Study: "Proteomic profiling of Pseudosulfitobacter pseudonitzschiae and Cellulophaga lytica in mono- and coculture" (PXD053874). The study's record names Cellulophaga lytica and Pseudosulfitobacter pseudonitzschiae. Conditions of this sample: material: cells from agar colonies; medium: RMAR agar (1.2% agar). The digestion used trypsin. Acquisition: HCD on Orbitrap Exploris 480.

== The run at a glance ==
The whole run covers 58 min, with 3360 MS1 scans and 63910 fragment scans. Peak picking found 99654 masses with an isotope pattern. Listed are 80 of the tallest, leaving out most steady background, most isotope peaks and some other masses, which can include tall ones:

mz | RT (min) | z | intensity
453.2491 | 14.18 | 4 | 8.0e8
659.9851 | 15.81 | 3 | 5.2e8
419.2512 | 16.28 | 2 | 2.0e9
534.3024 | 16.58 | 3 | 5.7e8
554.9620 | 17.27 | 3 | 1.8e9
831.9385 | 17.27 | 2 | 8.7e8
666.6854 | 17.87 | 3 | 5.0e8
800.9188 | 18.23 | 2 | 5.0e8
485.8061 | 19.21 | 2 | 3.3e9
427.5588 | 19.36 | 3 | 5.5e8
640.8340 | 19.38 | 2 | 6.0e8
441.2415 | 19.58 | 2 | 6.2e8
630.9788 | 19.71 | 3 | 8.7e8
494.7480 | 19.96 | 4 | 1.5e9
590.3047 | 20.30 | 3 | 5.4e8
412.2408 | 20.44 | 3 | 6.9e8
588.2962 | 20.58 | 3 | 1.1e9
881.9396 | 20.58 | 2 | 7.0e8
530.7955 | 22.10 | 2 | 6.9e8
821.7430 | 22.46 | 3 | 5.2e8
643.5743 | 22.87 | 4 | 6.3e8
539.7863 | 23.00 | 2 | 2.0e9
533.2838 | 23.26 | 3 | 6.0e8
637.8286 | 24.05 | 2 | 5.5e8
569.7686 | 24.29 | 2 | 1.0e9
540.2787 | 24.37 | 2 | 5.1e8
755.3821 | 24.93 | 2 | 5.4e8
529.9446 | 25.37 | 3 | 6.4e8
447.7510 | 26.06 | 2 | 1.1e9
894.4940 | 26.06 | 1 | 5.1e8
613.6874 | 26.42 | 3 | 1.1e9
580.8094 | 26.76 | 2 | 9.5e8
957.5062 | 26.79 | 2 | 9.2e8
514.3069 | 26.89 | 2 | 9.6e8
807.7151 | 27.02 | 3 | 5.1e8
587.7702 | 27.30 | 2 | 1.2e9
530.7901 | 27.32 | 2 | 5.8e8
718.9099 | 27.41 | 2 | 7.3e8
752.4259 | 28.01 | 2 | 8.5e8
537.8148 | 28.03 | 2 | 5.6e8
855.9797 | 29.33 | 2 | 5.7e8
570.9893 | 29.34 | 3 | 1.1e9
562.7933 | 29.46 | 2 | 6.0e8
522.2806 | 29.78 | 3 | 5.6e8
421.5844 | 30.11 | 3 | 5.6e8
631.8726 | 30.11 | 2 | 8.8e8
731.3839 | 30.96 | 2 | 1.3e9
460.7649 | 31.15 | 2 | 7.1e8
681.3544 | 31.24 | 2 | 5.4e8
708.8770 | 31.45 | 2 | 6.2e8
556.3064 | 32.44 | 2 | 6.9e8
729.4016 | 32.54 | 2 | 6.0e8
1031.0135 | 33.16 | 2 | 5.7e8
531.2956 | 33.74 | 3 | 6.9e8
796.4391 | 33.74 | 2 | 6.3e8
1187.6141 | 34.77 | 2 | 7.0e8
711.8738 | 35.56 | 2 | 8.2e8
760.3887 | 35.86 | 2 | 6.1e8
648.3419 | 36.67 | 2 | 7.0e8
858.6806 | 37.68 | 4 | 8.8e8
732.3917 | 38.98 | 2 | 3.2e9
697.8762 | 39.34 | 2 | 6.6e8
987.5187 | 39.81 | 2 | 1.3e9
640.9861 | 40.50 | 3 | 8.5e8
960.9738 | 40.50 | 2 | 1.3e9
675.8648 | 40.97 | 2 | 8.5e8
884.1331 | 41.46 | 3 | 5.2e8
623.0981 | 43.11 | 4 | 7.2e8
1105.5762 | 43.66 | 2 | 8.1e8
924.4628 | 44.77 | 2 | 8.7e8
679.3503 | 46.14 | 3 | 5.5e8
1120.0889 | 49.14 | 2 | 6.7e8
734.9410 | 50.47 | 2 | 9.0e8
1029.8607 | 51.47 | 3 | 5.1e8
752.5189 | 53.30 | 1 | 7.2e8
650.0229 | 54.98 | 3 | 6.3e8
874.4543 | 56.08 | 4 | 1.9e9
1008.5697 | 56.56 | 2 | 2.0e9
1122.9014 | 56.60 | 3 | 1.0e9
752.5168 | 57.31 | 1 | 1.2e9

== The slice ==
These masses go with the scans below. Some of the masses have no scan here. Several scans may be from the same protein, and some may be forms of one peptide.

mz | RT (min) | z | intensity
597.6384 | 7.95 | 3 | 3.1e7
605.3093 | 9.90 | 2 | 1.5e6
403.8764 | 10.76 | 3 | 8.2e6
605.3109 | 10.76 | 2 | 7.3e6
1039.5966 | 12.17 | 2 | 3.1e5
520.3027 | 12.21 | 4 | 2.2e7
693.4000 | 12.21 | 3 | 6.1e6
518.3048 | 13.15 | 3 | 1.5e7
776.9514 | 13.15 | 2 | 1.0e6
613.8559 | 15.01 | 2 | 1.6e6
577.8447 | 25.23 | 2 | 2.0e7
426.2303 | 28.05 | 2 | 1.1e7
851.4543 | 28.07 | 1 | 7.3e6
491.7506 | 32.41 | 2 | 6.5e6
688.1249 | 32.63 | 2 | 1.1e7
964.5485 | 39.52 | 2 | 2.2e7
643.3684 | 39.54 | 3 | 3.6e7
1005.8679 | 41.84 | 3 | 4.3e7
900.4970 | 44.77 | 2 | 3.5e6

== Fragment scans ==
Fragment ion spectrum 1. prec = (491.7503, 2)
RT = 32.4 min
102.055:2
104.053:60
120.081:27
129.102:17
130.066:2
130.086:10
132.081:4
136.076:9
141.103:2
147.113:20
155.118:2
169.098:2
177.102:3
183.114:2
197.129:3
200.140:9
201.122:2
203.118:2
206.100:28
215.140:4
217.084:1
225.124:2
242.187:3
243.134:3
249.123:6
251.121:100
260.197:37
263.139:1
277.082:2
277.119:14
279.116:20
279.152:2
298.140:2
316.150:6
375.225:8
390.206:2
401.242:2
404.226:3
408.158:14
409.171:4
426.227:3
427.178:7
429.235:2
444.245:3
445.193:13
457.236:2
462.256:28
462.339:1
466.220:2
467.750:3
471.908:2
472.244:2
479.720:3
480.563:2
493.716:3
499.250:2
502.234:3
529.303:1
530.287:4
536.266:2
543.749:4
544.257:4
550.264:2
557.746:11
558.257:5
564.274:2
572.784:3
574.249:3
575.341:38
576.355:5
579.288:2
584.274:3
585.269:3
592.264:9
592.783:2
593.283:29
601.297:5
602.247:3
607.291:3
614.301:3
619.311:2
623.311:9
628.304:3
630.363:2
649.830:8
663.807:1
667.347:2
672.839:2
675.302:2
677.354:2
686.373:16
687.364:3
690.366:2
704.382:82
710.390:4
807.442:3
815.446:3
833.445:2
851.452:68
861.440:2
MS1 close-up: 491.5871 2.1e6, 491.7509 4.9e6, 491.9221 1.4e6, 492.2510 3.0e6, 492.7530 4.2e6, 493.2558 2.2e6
Fragment annotation: y1+ 147.11; y2+ 260.20; y3+ 375.23; y4+ 462.26; y5+ 575.34; y6+ 704.38; y7+ 851.45; y7++ 426.23; b2+ 279.12; b3+ 408.16; y1-H2O+ 129.10; y1-NH3+ 130.09; y2-H2O+ 242.19; y4-H2O+ 444.25; y6-H2O+ 686.37; y7-H2O+ 833.45; a2+ 251.12; internal IS-H2O 183.11; internal IS 201.12; internal EI-CO 215.14; internal EI-H2O 225.12; internal EI 243.13; internal FE-CO 249.12; internal FE 277.12; internal ISD-H2O 298.14; internal ISD 316.15; internal ISDL 429.24; internal EISD 445.19; Imm-E 102.06; Imm-M 104.05; Imm-F 120.08
Candidates, best first:
- MFEISDLK: high

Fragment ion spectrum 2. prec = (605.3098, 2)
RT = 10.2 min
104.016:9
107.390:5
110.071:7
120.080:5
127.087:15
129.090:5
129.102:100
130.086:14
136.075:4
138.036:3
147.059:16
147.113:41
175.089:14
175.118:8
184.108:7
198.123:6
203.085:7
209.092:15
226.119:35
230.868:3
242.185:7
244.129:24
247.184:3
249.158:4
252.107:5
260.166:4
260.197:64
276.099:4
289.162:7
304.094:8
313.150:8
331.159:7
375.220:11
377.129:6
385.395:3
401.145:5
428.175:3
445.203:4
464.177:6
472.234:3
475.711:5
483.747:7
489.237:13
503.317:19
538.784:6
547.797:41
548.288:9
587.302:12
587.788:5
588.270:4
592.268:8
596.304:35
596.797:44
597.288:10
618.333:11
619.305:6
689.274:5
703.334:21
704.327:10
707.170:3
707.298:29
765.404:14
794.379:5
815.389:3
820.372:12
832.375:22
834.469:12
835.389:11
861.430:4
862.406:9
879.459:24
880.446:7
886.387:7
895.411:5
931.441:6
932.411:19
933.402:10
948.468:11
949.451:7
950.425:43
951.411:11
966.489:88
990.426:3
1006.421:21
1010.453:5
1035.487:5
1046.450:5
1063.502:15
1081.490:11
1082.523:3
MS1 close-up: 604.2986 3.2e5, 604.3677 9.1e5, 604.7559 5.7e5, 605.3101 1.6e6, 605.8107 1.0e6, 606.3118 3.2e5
Fragment annotation: y1+ 147.11; y2+ 260.20; y3+ 375.22; y4+ 503.32; y6+ 765.40; y7+ 879.46; y8+ 966.49; y8++ 483.75; y9++ 547.80; b2+ 244.13; b3+ 331.16; b4+ 445.20; b5+ 592.27; b6+ 707.30; b7+ 835.39; b8+ 950.43; b8++ 475.71; b9+ 1063.50; y1-H2O+ 129.10; y1-NH3+ 130.09; y2-H2O+ 242.19; y7-H2O+ 861.43; y8-H2O+ 948.47; y8-NH3+ 949.45; y9-H2O++ 538.78; b2-H2O+ 226.12; b3-H2O+ 313.15; b4-NH3+ 428.18; b8-H2O+ 932.41; b8-NH3+ 933.40; precursor-H2O++ 596.30; precursor-NH3++ 596.80; internal SNFD 464.18; Imm-F 120.08
Candidates, best first:
- DKSNFDKDLK: high

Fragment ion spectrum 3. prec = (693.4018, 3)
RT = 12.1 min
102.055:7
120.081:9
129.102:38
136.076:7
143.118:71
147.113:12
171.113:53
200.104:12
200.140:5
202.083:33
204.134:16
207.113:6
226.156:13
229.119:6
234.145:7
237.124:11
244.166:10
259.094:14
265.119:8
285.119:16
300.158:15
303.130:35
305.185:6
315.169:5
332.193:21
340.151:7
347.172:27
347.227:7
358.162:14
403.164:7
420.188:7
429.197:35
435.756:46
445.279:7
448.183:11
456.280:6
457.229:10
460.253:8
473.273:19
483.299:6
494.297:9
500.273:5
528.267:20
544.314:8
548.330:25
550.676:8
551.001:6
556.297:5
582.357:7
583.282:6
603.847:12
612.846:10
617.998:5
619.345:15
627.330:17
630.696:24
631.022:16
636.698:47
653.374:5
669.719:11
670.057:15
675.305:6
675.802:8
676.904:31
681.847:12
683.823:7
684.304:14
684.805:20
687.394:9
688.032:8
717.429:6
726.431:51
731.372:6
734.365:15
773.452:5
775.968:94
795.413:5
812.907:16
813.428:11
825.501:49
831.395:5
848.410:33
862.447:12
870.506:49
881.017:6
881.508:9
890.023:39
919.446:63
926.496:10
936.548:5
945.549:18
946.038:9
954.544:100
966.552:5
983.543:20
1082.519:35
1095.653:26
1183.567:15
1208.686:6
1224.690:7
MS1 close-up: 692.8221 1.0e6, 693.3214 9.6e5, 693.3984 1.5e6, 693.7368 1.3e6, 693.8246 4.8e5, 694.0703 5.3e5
Fragment annotation: y1+ 147.11; y3+ 305.19; y5+ 473.27; y6+ 544.31; y8+ 773.45; y9+ 870.51; y9++ 435.76; y11+ 1095.65; y11++ 548.33; y12+ 1224.69; y12++ 612.85; y13++ 676.90; y14++ 726.43; y15++ 775.97; y16++ 825.50; y17++ 890.02; y18++ 954.54; y18+++ 636.70; y19+++ 669.72; b2+ 171.11; b3+ 300.16; b4+ 429.20; b5+ 528.27; b6+ 627.33; b9+ 983.54; b11+ 1208.69; b12++ 653.37; b19++ 966.55; y1-H2O+ 129.10; y2-H2O+ 200.14; y12-H2O++ 603.85; y14-H2O++ 717.43; y17-H2O++ 881.02; y17-NH3++ 881.51; y18-H2O++ 945.55; y18-NH3++ 946.04; a2+ 143.12; a5+ 500.27; precursor-H2O+++ 687.39; internal PK 226.16; internal VE 229.12; internal EE 259.09; internal VEE-H2O 340.15; internal VEE 358.16; internal VVKE 456.28; internal VEEV 457.23; Imm-E 102.06; y19+++ iso1 670.06
Candidates, best first:
- AVEEVVVKEPKPTKAPASAK: high

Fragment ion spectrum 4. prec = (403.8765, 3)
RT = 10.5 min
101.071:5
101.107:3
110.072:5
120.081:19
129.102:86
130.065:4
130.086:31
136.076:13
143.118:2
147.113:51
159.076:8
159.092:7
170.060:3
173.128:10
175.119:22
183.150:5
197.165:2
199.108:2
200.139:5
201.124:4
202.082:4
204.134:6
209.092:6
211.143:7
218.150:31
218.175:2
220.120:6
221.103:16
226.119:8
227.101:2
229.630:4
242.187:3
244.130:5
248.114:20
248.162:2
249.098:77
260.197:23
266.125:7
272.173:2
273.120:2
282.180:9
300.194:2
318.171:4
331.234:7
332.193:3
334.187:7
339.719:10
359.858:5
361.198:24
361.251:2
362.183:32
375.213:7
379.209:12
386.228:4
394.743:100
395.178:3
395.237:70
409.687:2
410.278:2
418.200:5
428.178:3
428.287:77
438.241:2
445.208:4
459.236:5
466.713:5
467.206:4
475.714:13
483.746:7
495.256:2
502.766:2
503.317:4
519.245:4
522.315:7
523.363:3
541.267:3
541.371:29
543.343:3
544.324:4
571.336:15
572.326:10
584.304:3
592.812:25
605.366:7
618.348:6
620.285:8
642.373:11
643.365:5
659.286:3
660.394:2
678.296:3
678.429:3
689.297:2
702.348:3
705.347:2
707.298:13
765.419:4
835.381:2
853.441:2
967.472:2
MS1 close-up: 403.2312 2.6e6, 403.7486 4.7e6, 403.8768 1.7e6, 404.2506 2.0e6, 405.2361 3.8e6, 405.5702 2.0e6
The same neutral mass as scan 2, in a different charge state and at about the same time. The peaks in common include scan 2's b6+, b7+, b8++, y1+, y2+, y4+, y6+ and y8++.
Fragment annotation: y1+ 147.11; y2+ 260.20; y4+ 503.32; y5+ 618.35; y6+ 765.42; y8++ 483.75; b2+ 244.13; b4+ 445.21; b6+ 707.30; b7+ 835.38; b7++ 418.20; b8++ 475.71; y1-H2O+ 129.10; y1-NH3+ 130.09; y2-H2O+ 242.19; b2-H2O+ 226.12; b2-NH3+ 227.10; b4-NH3+ 428.18; b6-H2O+ 689.30; b7-NH3++ 409.69; b8-H2O++ 466.71; b8-NH3++ 467.21; Imm-K 101.11; Imm-F 120.08
Candidates, best first:
- DKSNFDKDLK: high
Likely co-fragmented peptide: QHIPLAK/2 at m/z 403.75, with y2+ 218.15; b2+ 266.13; y3+ 331.23; b3+ 379.21; y4+ 428.29; y5+ 541.37; y6+ 678.43

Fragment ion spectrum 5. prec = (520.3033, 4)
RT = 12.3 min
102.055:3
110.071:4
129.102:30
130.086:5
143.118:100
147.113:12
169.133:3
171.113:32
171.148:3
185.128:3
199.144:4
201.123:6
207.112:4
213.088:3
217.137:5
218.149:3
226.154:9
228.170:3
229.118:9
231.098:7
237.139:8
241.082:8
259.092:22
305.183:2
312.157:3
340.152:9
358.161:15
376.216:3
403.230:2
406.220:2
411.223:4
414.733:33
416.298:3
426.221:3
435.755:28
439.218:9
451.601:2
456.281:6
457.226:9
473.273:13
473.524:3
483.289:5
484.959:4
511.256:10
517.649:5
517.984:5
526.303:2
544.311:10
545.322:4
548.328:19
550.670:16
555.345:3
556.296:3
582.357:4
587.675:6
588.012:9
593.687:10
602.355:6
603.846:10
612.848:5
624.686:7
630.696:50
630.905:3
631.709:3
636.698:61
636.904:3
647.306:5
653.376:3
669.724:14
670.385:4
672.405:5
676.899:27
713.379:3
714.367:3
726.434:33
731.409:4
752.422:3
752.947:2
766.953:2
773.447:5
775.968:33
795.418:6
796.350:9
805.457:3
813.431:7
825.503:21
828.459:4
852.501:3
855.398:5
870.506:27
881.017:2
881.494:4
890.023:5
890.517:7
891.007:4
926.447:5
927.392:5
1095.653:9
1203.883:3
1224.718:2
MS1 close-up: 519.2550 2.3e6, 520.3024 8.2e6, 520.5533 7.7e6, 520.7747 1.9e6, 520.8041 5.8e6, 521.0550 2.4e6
Same neutral mass as scan 3, at another charge and at about the same time. The peaks in common include that scan's y12++, y13++, y14++, y15++, y16++, y17++, y18+++ and y19+++.
Fragment annotation: y1+ 147.11; y2+ 218.15; y3+ 305.18; y4+ 376.22; y5+ 473.27; y5++ 237.14; y6+ 544.31; y7+ 672.41; y8+ 773.45; y9+ 870.51; y9++ 435.76; y11+ 1095.65; y11++ 548.33; y12++ 612.85; y13++ 676.90; y13+++ 451.60; y14++ 726.43; y15++ 775.97; y15+++ 517.65; y16++ 825.50; y16+++ 550.67; y17++ 890.02; y17+++ 593.69; y18+++ 636.70; y19+++ 669.72; b2+ 171.11; b12++ 653.38; y1-H2O+ 129.10; y1-NH3+ 130.09; y2-NH3+ 201.12; y6-H2O+ 526.30; y9-H2O+ 852.50; y12-H2O++ 603.85; y15-H2O++ 766.95; y17-H2O++ 881.02; a2+ 143.12; internal VV-CO 171.15; internal VV 199.14; internal PK 226.15; internal VK 228.17; internal VE 229.12; internal EE-CO 231.10; internal EE-H2O 241.08; internal EE 259.09; internal VEE-H2O 340.15; internal VEE 358.16; internal VVKE 456.28; internal VEEV 457.23; Imm-E 102.06; y15+++ iso1 517.98; y17++ iso1 890.52
Candidates, best first:
- AVEEVVVKEPKPTKAPASAK: high

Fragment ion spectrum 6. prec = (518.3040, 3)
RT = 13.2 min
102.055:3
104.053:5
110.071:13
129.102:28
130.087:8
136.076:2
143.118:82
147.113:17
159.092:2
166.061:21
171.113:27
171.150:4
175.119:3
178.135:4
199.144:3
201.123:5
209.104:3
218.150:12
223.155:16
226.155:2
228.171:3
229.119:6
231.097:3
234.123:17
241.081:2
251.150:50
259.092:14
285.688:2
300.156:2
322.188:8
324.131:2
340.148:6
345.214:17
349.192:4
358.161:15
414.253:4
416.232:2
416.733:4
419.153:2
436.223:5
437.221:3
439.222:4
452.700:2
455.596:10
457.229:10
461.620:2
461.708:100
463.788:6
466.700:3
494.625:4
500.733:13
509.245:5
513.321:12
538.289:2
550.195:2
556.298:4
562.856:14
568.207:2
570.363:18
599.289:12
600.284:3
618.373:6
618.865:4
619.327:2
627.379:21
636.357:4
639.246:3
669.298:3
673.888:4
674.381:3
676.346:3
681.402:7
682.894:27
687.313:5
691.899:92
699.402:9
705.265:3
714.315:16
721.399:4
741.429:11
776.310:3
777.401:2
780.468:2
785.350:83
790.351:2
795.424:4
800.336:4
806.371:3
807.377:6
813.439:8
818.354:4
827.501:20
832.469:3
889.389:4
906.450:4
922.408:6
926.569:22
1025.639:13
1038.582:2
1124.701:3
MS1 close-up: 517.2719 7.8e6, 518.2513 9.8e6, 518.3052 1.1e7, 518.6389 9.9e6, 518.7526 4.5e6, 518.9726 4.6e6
Relative to scan 3, the neutral mass is about 525.29 Da lighter. Recurring here: that scan's b2+, b3+ and y1+. Moved by the same mass, divided by the ion's charge: scan 3's y9+ to 345.21 (y3+ here), y11+ to 570.36 (y5+ here), y11++ to 285.69 (y5++ here), y12+ to 699.40 (y6+ here), y13++ to 414.25 (y7++ here).
Fragment annotation: y1+ 147.11; y3+ 345.21; y5+ 570.36; y5++ 285.69; y6+ 699.40; y7+ 827.50; y7++ 414.25; y8+ 926.57; y8++ 463.79; y9+ 1025.64; y9++ 513.32; y10+ 1124.70; y10++ 562.86; y11++ 627.38; y12++ 691.90; y13++ 741.43; y13+++ 494.63; b2+ 171.11; b3+ 300.16; y1-H2O+ 129.10; y1-NH3+ 130.09; y6-H2O+ 681.40; y11-H2O++ 618.37; y11-NH3++ 618.87; y12-H2O++ 682.89; a2+ 143.12; internal VV-CO 171.15; internal VV 199.14; internal VE-CO 201.12; internal PK 226.16; internal VK 228.17; internal VE 229.12; internal EE-CO 231.10; internal EE-H2O 241.08; internal EE 259.09; internal VEE 358.16; internal VEEV 457.23; Imm-E 102.06
Candidates, best first:
- AVEEVVVKEPKPTK: high
Likely co-fragmented peptide: LHADYSMAK/2 at m/z 518.25, with y2+ 218.15; b2+ 251.15; b3+ 322.19; y3+ 349.19; y4+ 436.22; y5+ 599.29; b6+ 687.31; y6+ 714.32; y7+ 785.35; b7+ 818.35; b8+ 889.39; y8+ 922.41

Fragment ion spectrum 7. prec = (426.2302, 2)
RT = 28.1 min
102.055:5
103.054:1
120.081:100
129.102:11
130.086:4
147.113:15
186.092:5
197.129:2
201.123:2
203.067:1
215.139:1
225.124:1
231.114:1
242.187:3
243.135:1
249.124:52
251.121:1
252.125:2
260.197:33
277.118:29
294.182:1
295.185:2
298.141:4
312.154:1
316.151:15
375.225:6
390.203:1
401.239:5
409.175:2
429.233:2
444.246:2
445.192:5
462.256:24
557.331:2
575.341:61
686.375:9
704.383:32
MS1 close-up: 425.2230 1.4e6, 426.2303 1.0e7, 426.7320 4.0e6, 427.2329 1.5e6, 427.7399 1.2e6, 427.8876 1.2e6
Against scan 1, this peptide measures about 131.04 Da lighter. The peaks in common include that scan's y1+, y2+, y3+, y4+, y5+ and y6+. Moved by the same mass: scan 1's b3+ to 277.12 (b2+ here).
Fragment annotation: y1+ 147.11; y2+ 260.20; y3+ 375.23; y4+ 462.26; y5+ 575.34; y6+ 704.38; b2+ 277.12; b3+ 390.20; y1-H2O+ 129.10; y1-NH3+ 130.09; y2-H2O+ 242.19; y4-H2O+ 444.25; y5-H2O+ 557.33; y6-H2O+ 686.38; a2+ 249.12; internal IS 201.12; internal SD 203.07; internal EI-CO 215.14; internal EI-H2O 225.12; internal EI 243.14; internal ISD-H2O 298.14; internal ISD 316.15; internal ISDL 429.23; internal EISD 445.19; Imm-E 102.06; Imm-F 120.08
Candidates, best first:
- FEISDLK: high

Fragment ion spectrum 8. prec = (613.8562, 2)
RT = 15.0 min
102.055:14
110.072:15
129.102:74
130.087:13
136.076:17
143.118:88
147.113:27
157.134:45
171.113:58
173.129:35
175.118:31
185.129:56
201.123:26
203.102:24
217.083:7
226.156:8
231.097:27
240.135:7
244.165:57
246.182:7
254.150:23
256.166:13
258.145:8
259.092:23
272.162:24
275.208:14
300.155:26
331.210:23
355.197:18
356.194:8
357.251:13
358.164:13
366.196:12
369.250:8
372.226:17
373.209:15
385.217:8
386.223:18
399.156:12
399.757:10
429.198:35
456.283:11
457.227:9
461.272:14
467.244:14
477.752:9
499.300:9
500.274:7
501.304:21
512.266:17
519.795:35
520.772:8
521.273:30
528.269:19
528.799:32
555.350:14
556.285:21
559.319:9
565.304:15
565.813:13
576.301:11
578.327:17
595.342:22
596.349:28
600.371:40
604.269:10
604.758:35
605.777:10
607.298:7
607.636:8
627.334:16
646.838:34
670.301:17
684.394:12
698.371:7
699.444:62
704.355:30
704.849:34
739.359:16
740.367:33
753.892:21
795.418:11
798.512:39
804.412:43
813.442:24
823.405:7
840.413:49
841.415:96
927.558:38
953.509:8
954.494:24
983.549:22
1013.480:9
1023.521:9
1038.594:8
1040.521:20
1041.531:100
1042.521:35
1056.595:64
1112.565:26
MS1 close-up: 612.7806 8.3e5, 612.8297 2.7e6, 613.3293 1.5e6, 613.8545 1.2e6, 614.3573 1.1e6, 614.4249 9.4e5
Compared with scan 6, the neutral mass is about 326.19 Da lighter. Recurring here: scan 6's b2+, b3+ and y1+. Shifted by that mass: scan 6's y5+ to 244.17 (y2+ here), y6+ to 373.21 (y3+ here), y7+ to 501.30 (y4+ here), y8+ to 600.37 (y5+ here), y9+ to 699.44 (y6+ here).
Fragment annotation: y1+ 147.11; y2+ 244.17; y3+ 373.21; y4+ 501.30; y5+ 600.37; y6+ 699.44; y7+ 798.51; y7++ 399.76; y8+ 927.56; y9+ 1056.60; y9++ 528.80; b2+ 171.11; b3+ 300.16; b4+ 429.20; b5+ 528.27; b6+ 627.33; b9+ 983.55; y1-H2O+ 129.10; y1-NH3+ 130.09; y2-H2O+ 226.16; y3-H2O+ 355.20; y9-H2O+ 1038.59; y9-H2O++ 519.80; a2+ 143.12; a3+ 272.16; a5+ 500.27; internal VEE 358.16; internal VVKE 456.28; internal VEEV 457.23; Imm-E 102.06
Candidates, best first:
- AVEEVVVKEPK: high

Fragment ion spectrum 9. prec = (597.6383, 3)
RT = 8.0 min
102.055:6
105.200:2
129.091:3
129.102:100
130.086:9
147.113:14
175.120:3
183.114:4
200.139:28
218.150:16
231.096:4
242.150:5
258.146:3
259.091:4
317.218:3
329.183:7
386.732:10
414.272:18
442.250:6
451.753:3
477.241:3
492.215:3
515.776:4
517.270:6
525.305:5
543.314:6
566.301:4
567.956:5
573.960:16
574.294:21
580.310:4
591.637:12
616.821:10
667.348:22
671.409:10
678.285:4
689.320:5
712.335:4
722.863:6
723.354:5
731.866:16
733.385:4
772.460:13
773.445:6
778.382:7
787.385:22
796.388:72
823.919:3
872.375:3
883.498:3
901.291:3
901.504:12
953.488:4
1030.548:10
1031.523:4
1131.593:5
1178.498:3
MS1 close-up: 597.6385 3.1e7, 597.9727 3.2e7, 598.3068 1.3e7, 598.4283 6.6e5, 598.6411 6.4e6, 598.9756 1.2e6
Fragment annotation: y1+ 147.11; y2+ 218.15; y3+ 317.22; y4+ 414.27; y5+ 543.31; y6+ 671.41; y7+ 772.46; y7++ 386.73; y8+ 901.50; y9+ 1030.55; y9++ 515.78; y10+ 1131.59; y10++ 566.30; y11++ 616.82; y12++ 667.35; y13++ 731.87; y14++ 796.39; y15+++ 573.96; b2+ 200.14; b3+ 329.18; b12++ 689.32; b14++ 787.39; y1-H2O+ 129.10; y1-NH3+ 130.09; y5-H2O+ 525.31; y8-H2O+ 883.50; y8-H2O++ 442.25; y13-H2O++ 722.86; y13-NH3++ 723.35; b2-NH3+ 183.11; b14-H2O++ 778.38; precursor-H2O+++ 591.64; internal ET 231.10; internal KE 258.15; internal EE 259.09; Imm-E 102.06; y15+++ iso1 574.29
Candidates, best first:
- AKEETTTEETKEPVAK: high

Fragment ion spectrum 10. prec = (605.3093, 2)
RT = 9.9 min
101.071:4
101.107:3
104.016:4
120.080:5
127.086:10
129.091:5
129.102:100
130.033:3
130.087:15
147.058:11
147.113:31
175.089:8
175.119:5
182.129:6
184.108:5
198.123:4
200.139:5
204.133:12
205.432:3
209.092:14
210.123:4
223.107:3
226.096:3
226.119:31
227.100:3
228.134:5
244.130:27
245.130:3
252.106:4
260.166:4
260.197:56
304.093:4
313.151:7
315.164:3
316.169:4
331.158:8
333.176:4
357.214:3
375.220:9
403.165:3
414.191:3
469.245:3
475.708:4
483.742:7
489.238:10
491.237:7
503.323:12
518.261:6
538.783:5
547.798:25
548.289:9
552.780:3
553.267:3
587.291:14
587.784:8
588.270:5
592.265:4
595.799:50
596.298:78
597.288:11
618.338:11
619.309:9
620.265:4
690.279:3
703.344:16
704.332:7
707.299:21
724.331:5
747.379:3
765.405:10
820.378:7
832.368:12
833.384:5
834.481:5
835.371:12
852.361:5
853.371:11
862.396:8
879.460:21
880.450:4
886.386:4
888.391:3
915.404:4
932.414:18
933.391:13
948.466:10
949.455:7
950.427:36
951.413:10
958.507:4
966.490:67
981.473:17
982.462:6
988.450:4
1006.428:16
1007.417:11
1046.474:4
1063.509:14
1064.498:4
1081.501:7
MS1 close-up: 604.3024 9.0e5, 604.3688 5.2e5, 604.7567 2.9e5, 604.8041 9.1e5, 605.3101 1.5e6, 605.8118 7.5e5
Same precursor as scan 2 and at about the same time. The peaks in common include scan 2's y2+, y3+, y4+, y6+, y7+, y8+, y8++ and y9++.
Fragment annotation: y1+ 147.11; y2+ 260.20; y3+ 375.22; y4+ 503.32; y5+ 618.34; y6+ 765.41; y7+ 879.46; y8+ 966.49; y8++ 483.74; y9++ 547.80; b2+ 244.13; b3+ 331.16; b5+ 592.27; b6+ 707.30; b8+ 950.43; b8++ 475.71; b9+ 1063.51; y1-H2O+ 129.10; y1-NH3+ 130.09; y3-H2O+ 357.21; y8-H2O+ 948.47; y8-NH3+ 949.46; y9-H2O++ 538.78; b2-H2O+ 226.12; b2-NH3+ 227.10; b3-H2O+ 313.15; b6-NH3+ 690.28; b8-H2O+ 932.41; b8-NH3+ 933.39; b9-NH3+ 1046.47; precursor-H2O++ 596.30; Imm-K 101.11; Imm-F 120.08
Candidates, best first:
- DKSNFDKDLK: high

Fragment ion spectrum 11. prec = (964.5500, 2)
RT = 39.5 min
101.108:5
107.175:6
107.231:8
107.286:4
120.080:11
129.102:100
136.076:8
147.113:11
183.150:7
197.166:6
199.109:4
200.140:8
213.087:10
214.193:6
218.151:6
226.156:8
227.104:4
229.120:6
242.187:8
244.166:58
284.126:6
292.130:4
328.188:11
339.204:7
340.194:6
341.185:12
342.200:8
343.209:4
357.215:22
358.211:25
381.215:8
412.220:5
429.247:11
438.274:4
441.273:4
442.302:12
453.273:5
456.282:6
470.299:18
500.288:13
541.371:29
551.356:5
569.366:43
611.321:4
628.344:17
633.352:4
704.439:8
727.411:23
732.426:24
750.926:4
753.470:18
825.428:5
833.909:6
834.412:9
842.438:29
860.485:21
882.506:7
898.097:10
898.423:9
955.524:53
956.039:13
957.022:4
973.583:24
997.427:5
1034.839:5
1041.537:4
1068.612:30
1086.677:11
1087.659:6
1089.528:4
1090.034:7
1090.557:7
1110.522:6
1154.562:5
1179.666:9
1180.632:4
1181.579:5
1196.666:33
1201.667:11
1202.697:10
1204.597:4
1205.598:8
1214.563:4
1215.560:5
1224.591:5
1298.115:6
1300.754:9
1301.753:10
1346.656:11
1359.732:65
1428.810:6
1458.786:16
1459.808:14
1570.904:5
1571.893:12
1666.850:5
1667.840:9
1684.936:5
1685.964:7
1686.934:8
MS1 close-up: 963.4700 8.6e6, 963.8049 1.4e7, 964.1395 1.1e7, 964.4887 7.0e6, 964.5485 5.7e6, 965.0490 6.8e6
Fragment annotation: y1+ 147.11; y2+ 244.17; y3+ 358.21; y4+ 429.25; y5+ 500.29; y6+ 628.34; y7+ 727.41; y8+ 842.44; y9+ 955.52; y10+ 1068.61; y11+ 1196.67; y12+ 1359.73; y13+ 1458.79; y14+ 1571.89; y15+ 1686.93; b2+ 242.19; b3+ 357.22; b4+ 470.30; b5+ 569.37; b6+ 732.43; b7+ 860.49; b8+ 973.58; b9+ 1086.68; b10+ 1201.67; b11+ 1300.75; b12+ 1428.81; b14+ 1570.90; b15+ 1684.94; y1-H2O+ 129.10; y2-H2O+ 226.16; y3-NH3+ 341.19; y4-NH3+ 412.22; y6-NH3+ 611.32; b3-H2O+ 339.20; b4-NH3+ 453.27; b5-H2O+ 551.36; a1+ 101.11; a2+ 214.19; a4+ 442.30; a5+ 541.37; a6+ 704.44; precursor-NH3++ 956.04; internal LD 229.12; internal YQ 292.13; internal DLV 328.19; internal LDLV 441.27; Imm-Y 136.08; b11+ iso1 1301.75
Candidates, best first:
- KLDLVYQILDVQAANPK: high

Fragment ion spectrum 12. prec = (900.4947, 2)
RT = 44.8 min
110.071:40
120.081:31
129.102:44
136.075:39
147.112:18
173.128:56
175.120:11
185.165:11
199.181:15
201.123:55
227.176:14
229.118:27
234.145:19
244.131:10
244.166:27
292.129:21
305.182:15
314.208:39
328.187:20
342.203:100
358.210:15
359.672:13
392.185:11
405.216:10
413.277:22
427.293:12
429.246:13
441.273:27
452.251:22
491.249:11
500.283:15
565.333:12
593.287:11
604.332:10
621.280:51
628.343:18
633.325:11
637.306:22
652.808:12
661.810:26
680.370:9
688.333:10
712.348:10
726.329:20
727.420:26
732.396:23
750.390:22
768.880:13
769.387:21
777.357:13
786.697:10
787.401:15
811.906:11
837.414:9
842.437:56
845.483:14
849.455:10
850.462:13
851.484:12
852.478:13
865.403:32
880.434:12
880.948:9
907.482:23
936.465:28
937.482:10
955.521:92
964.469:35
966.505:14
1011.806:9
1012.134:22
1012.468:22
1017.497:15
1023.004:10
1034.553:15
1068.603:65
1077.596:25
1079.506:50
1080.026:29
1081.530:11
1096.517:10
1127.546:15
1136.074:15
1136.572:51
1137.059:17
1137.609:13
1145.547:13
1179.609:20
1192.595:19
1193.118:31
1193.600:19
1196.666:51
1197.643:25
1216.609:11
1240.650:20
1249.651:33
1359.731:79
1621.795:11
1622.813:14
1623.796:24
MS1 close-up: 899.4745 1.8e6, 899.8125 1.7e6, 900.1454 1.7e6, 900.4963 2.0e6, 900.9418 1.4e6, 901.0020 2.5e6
Relative to scan 11, this peptide measures about 128.11 Da lighter. The peaks in common include scan 11's y5+, y6+, y7+, y8+, y9+, y10+, y11+ and y12+. Shifted by that mass: scan 11's b8+ to 845.48 (b7+ here).
Fragment annotation: y1+ 147.11; y2+ 244.17; y3+ 358.21; y4+ 429.25; y5+ 500.28; y6+ 628.34; y7+ 727.42; y8+ 842.44; y9+ 955.52; y10+ 1068.60; y11+ 1196.67; y12+ 1359.73; y12++ 680.37; b2+ 229.12; b3+ 342.20; b4+ 441.27; b5+ 604.33; b6+ 732.40; b7+ 845.48; y1-H2O+ 129.10; a2+ 201.12; a3+ 314.21; a4+ 413.28; internal DLV 328.19; internal YQI 405.22; internal DLVY 491.25; Imm-Y 136.08
Candidates, best first:
- LDLVYQILDVQAANPK: fairly high
Likely co-fragmented peptide: GREMFPFVDKDELYFSSDGHYGLGGLDIFASK/4 at m/z 900.18, with y2+ 234.15; y3+ 305.18; y4+ 452.25; y5+ 565.33; b5+ 621.28; b7+ 865.40; b8+ 964.47; y11+ 1077.60; b9+ 1079.51

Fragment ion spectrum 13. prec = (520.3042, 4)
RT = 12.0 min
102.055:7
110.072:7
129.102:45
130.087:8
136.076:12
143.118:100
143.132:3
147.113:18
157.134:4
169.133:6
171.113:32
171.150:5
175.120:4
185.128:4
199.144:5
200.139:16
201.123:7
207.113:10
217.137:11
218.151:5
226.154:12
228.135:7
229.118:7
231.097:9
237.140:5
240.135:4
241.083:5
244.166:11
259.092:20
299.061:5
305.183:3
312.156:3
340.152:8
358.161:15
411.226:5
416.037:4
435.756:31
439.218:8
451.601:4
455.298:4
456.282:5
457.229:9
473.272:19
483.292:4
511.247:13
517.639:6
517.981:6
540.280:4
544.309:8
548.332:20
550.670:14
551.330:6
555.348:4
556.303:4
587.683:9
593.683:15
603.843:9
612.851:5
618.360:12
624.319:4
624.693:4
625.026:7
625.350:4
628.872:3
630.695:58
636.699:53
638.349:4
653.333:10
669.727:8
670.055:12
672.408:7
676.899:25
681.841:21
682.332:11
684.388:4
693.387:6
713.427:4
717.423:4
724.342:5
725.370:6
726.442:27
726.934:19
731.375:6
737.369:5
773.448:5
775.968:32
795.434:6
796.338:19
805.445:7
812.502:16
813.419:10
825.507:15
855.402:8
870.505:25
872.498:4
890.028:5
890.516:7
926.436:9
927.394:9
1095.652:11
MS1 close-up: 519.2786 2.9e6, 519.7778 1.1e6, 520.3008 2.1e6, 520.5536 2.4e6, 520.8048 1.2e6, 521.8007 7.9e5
The same precursor as scan 5 and at about the same time. The peaks in common include scan 5's y14++, y15++, y16++, y16+++, y17++, y17+++, y18+++ and y19+++.
Fragment annotation: y1+ 147.11; y2+ 218.15; y3+ 305.18; y5+ 473.27; y5++ 237.14; y6+ 544.31; y7+ 672.41; y8+ 773.45; y9+ 870.51; y9++ 435.76; y11+ 1095.65; y11++ 548.33; y12++ 612.85; y13++ 676.90; y13+++ 451.60; y14++ 726.44; y15++ 775.97; y16++ 825.51; y16+++ 550.67; y17++ 890.03; y17+++ 593.68; y18+++ 636.70; y19+++ 669.73; b2+ 171.11; y1-H2O+ 129.10; y1-NH3+ 130.09; y2-H2O+ 200.14; y2-NH3+ 201.12; y5-H2O++ 228.14; y12-H2O++ 603.84; y14-H2O++ 717.42; a2+ 143.12; internal VV-CO 171.15; internal VV 199.14; internal PK 226.15; internal VE 229.12; internal EE-CO 231.10; internal APA 240.14; internal EE-H2O 241.08; internal EE 259.09; internal VEE-H2O 340.15; internal VEE 358.16; internal KPTK 455.30; internal VVKE 456.28; internal VEEV 457.23; internal KEPK 483.29; Imm-E 102.06; y19+++ iso1 670.06
Candidates, best first:
- AVEEVVVKEPKPTKAPASAK: high

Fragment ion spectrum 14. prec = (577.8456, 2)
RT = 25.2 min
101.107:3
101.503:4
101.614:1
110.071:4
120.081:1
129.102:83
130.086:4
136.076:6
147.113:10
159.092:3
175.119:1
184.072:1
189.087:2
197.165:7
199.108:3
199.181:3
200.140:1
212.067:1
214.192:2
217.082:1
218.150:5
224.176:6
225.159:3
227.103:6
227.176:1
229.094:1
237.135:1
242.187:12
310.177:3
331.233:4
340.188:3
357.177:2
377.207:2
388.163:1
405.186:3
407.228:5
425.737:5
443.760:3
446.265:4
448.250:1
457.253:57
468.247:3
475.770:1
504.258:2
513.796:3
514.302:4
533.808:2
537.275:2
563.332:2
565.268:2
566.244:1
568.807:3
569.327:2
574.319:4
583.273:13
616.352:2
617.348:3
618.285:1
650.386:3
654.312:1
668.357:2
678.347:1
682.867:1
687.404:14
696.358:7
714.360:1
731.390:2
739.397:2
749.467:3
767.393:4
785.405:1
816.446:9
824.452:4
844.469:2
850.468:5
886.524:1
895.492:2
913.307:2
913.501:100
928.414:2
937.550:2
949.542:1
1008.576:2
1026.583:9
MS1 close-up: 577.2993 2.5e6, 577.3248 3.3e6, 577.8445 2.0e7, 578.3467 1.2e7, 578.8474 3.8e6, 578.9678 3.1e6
Fragment annotation: y1+ 147.11; y2+ 218.15; y3+ 331.23; y4+ 446.27; y5+ 574.32; y6+ 687.40; y7+ 816.45; y8+ 913.50; y8++ 457.25; y9+ 1026.58; y9++ 513.80; b2+ 242.19; b7+ 824.45; b9+ 1008.58; y1-H2O+ 129.10; y1-NH3+ 130.09; y2-H2O+ 200.14; y8-H2O+ 895.49; y8-H2O++ 448.25; b2-H2O+ 224.18; b2-NH3+ 225.16; a1+ 101.11; a2+ 214.19; precursor-NH3++ 569.33; internal PE-CO 199.11; internal PE 227.10; internal LPE 340.19; internal LQD 357.18; internal PELQ 468.25; internal PELQD 583.27; internal PELQDI 696.36; y9++ iso1 514.30
Candidates, best first:
- KLPELQDIAK: high

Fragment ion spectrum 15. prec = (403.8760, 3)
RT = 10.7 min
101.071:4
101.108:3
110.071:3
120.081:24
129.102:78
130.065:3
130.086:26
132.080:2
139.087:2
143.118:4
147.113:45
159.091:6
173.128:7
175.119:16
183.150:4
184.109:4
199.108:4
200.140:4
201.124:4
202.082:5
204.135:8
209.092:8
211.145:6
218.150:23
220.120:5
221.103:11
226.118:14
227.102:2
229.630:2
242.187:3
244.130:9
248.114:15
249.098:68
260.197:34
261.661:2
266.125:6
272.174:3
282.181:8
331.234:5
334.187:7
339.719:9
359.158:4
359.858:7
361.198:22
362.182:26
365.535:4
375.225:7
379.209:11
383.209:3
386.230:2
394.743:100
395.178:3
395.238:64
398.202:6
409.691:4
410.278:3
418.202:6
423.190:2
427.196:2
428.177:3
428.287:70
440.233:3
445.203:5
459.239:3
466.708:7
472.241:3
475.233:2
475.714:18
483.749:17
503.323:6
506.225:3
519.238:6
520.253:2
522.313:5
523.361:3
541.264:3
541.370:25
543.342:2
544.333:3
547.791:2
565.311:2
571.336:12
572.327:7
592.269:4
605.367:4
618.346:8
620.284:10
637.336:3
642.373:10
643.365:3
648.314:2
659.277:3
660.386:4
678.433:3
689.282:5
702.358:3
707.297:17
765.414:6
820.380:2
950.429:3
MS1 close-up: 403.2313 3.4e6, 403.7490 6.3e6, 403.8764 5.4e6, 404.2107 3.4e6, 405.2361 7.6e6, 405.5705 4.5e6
The same neutral mass as scan 2, at another charge. Shared peaks include that scan's b8++, y1+, y2+, y3+, y4+, y6+, y8++ and y9++.
Fragment annotation: y1+ 147.11; y2+ 260.20; y3+ 375.23; y4+ 503.32; y5+ 618.35; y6+ 765.41; y6++ 383.21; y7++ 440.23; y8++ 483.75; y9++ 547.79; y9+++ 365.54; b2+ 244.13; b4+ 445.20; b5+ 592.27; b6+ 707.30; b7++ 418.20; b8+ 950.43; b8++ 475.71; y1-H2O+ 129.10; y1-NH3+ 130.09; y2-H2O+ 242.19; y8-NH3++ 475.23; b2-H2O+ 226.12; b2-NH3+ 227.10; b4-H2O+ 427.20; b4-NH3+ 428.18; b6-H2O+ 689.28; b7-NH3++ 409.69; b8-H2O++ 466.71; precursor-NH3+++ 398.20; internal DKD 359.16; internal DKDL 472.24; internal FDKD 506.23; Imm-K 101.11; Imm-F 120.08
Candidates, best first:
- DKSNFDKDLK: high
Likely co-fragmented peptide: QHIPLAK/2 at m/z 403.75, with y2+ 218.15; b2+ 266.13; y3+ 331.23; b3+ 379.21; y4+ 428.29; y5+ 541.37; b6+ 660.39; y6+ 678.43

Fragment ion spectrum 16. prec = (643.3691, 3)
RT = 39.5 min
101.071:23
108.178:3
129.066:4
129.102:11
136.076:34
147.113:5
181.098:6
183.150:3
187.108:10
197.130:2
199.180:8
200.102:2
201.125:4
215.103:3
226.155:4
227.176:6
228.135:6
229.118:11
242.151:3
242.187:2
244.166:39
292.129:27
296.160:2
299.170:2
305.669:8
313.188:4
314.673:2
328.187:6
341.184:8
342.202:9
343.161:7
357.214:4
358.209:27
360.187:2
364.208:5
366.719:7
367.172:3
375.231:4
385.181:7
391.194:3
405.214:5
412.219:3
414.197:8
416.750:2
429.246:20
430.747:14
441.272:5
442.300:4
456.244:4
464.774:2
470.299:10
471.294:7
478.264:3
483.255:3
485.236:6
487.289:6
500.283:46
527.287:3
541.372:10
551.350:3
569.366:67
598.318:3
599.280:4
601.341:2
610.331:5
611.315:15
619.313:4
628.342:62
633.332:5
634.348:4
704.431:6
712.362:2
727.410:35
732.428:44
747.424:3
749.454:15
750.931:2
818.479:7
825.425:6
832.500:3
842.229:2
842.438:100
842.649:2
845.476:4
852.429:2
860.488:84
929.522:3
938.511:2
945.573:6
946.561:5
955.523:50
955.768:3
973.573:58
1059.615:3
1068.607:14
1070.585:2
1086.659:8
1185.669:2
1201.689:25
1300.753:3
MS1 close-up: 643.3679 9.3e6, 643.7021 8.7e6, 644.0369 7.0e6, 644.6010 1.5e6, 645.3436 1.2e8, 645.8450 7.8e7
The same neutral mass as scan 11, at another charge and at about the same time. The peaks in common include that scan's y3+, y4+, y5+, y6+, y7+, y8+, y9+ and y10+.
Fragment annotation: y1+ 147.11; y2+ 244.17; y3+ 358.21; y4+ 429.25; y5+ 500.28; y6+ 628.34; y6++ 314.67; y7+ 727.41; y7++ 364.21; y8+ 842.44; y9+ 955.52; y9++ 478.26; y10+ 1068.61; b2+ 242.19; b3+ 357.21; b4+ 470.30; b5+ 569.37; b6+ 732.43; b6++ 366.72; b7+ 860.49; b7++ 430.75; b8+ 973.57; b8++ 487.29; b9+ 1086.66; b10+ 1201.69; b10++ 601.34; b11+ 1300.75; y1-H2O+ 129.10; y2-H2O+ 226.16; y3-NH3+ 341.18; y4-NH3+ 412.22; y5-NH3+ 483.26; y6-NH3+ 611.32; b5-H2O+ 551.35; a4+ 442.30; a5+ 541.37; a6+ 704.43; a8+ 945.57; internal DV-CO 187.11; internal IL-CO 199.18; internal QA 200.10; internal LD-CO 201.13; internal DV 215.10; internal IL 227.18; internal VQ 228.14; internal LD 229.12; internal QI 242.15; internal YQ 292.13; internal VQA 299.17; internal DLV 328.19; internal LDL 342.20; internal DVQ 343.16; internal QAAN 385.18; internal YQI 405.21; internal DVQA 414.20; internal LDLV 441.27; internal LDVQ 456.24; Imm-Q 101.07; Imm-Y 136.08
Candidates, best first:
- KLDLVYQILDVQAANPK: high

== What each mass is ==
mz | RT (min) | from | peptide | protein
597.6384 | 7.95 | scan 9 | AKEETTTEETKEPVAK | rho
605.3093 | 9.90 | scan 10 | DKSNFDKDLK | rho
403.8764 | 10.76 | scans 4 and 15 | DKSNFDKDLK | rho
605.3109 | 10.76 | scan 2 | DKSNFDKDLK | rho
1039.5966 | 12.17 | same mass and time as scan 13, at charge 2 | AVEEVVVKEPKPTKAPASAK | rho
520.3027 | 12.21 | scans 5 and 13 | AVEEVVVKEPKPTKAPASAK | rho
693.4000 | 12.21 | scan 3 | AVEEVVVKEPKPTKAPASAK | rho
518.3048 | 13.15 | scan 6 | AVEEVVVKEPKPTK | rho
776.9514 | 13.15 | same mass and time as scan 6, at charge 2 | AVEEVVVKEPKPTK | rho
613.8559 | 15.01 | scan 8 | AVEEVVVKEPK | rho
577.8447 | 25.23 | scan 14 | KLPELQDIAK | rho
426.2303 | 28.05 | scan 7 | FEISDLK | rho
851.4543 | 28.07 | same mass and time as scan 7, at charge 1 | FEISDLK | rho
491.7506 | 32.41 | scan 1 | MFEISDLK | rho
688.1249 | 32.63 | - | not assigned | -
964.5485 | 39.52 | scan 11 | KLDLVYQILDVQAANPK | rho
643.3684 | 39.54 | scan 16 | KLDLVYQILDVQAANPK | rho
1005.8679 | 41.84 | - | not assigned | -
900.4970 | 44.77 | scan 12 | LDLVYQILDVQAANPK | rho

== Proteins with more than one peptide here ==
- Scans 1, 2, 3, 4, 5, 6, 7, 8, 9, 10, 11, 12, 13, 14, 15 and 16: 10 peptides of Transcription termination factor Rho (rho, F0RGE0). These scans cover residues 1-8, 11-20, 32-68, 94-109 and 163-172 of its 552 residues.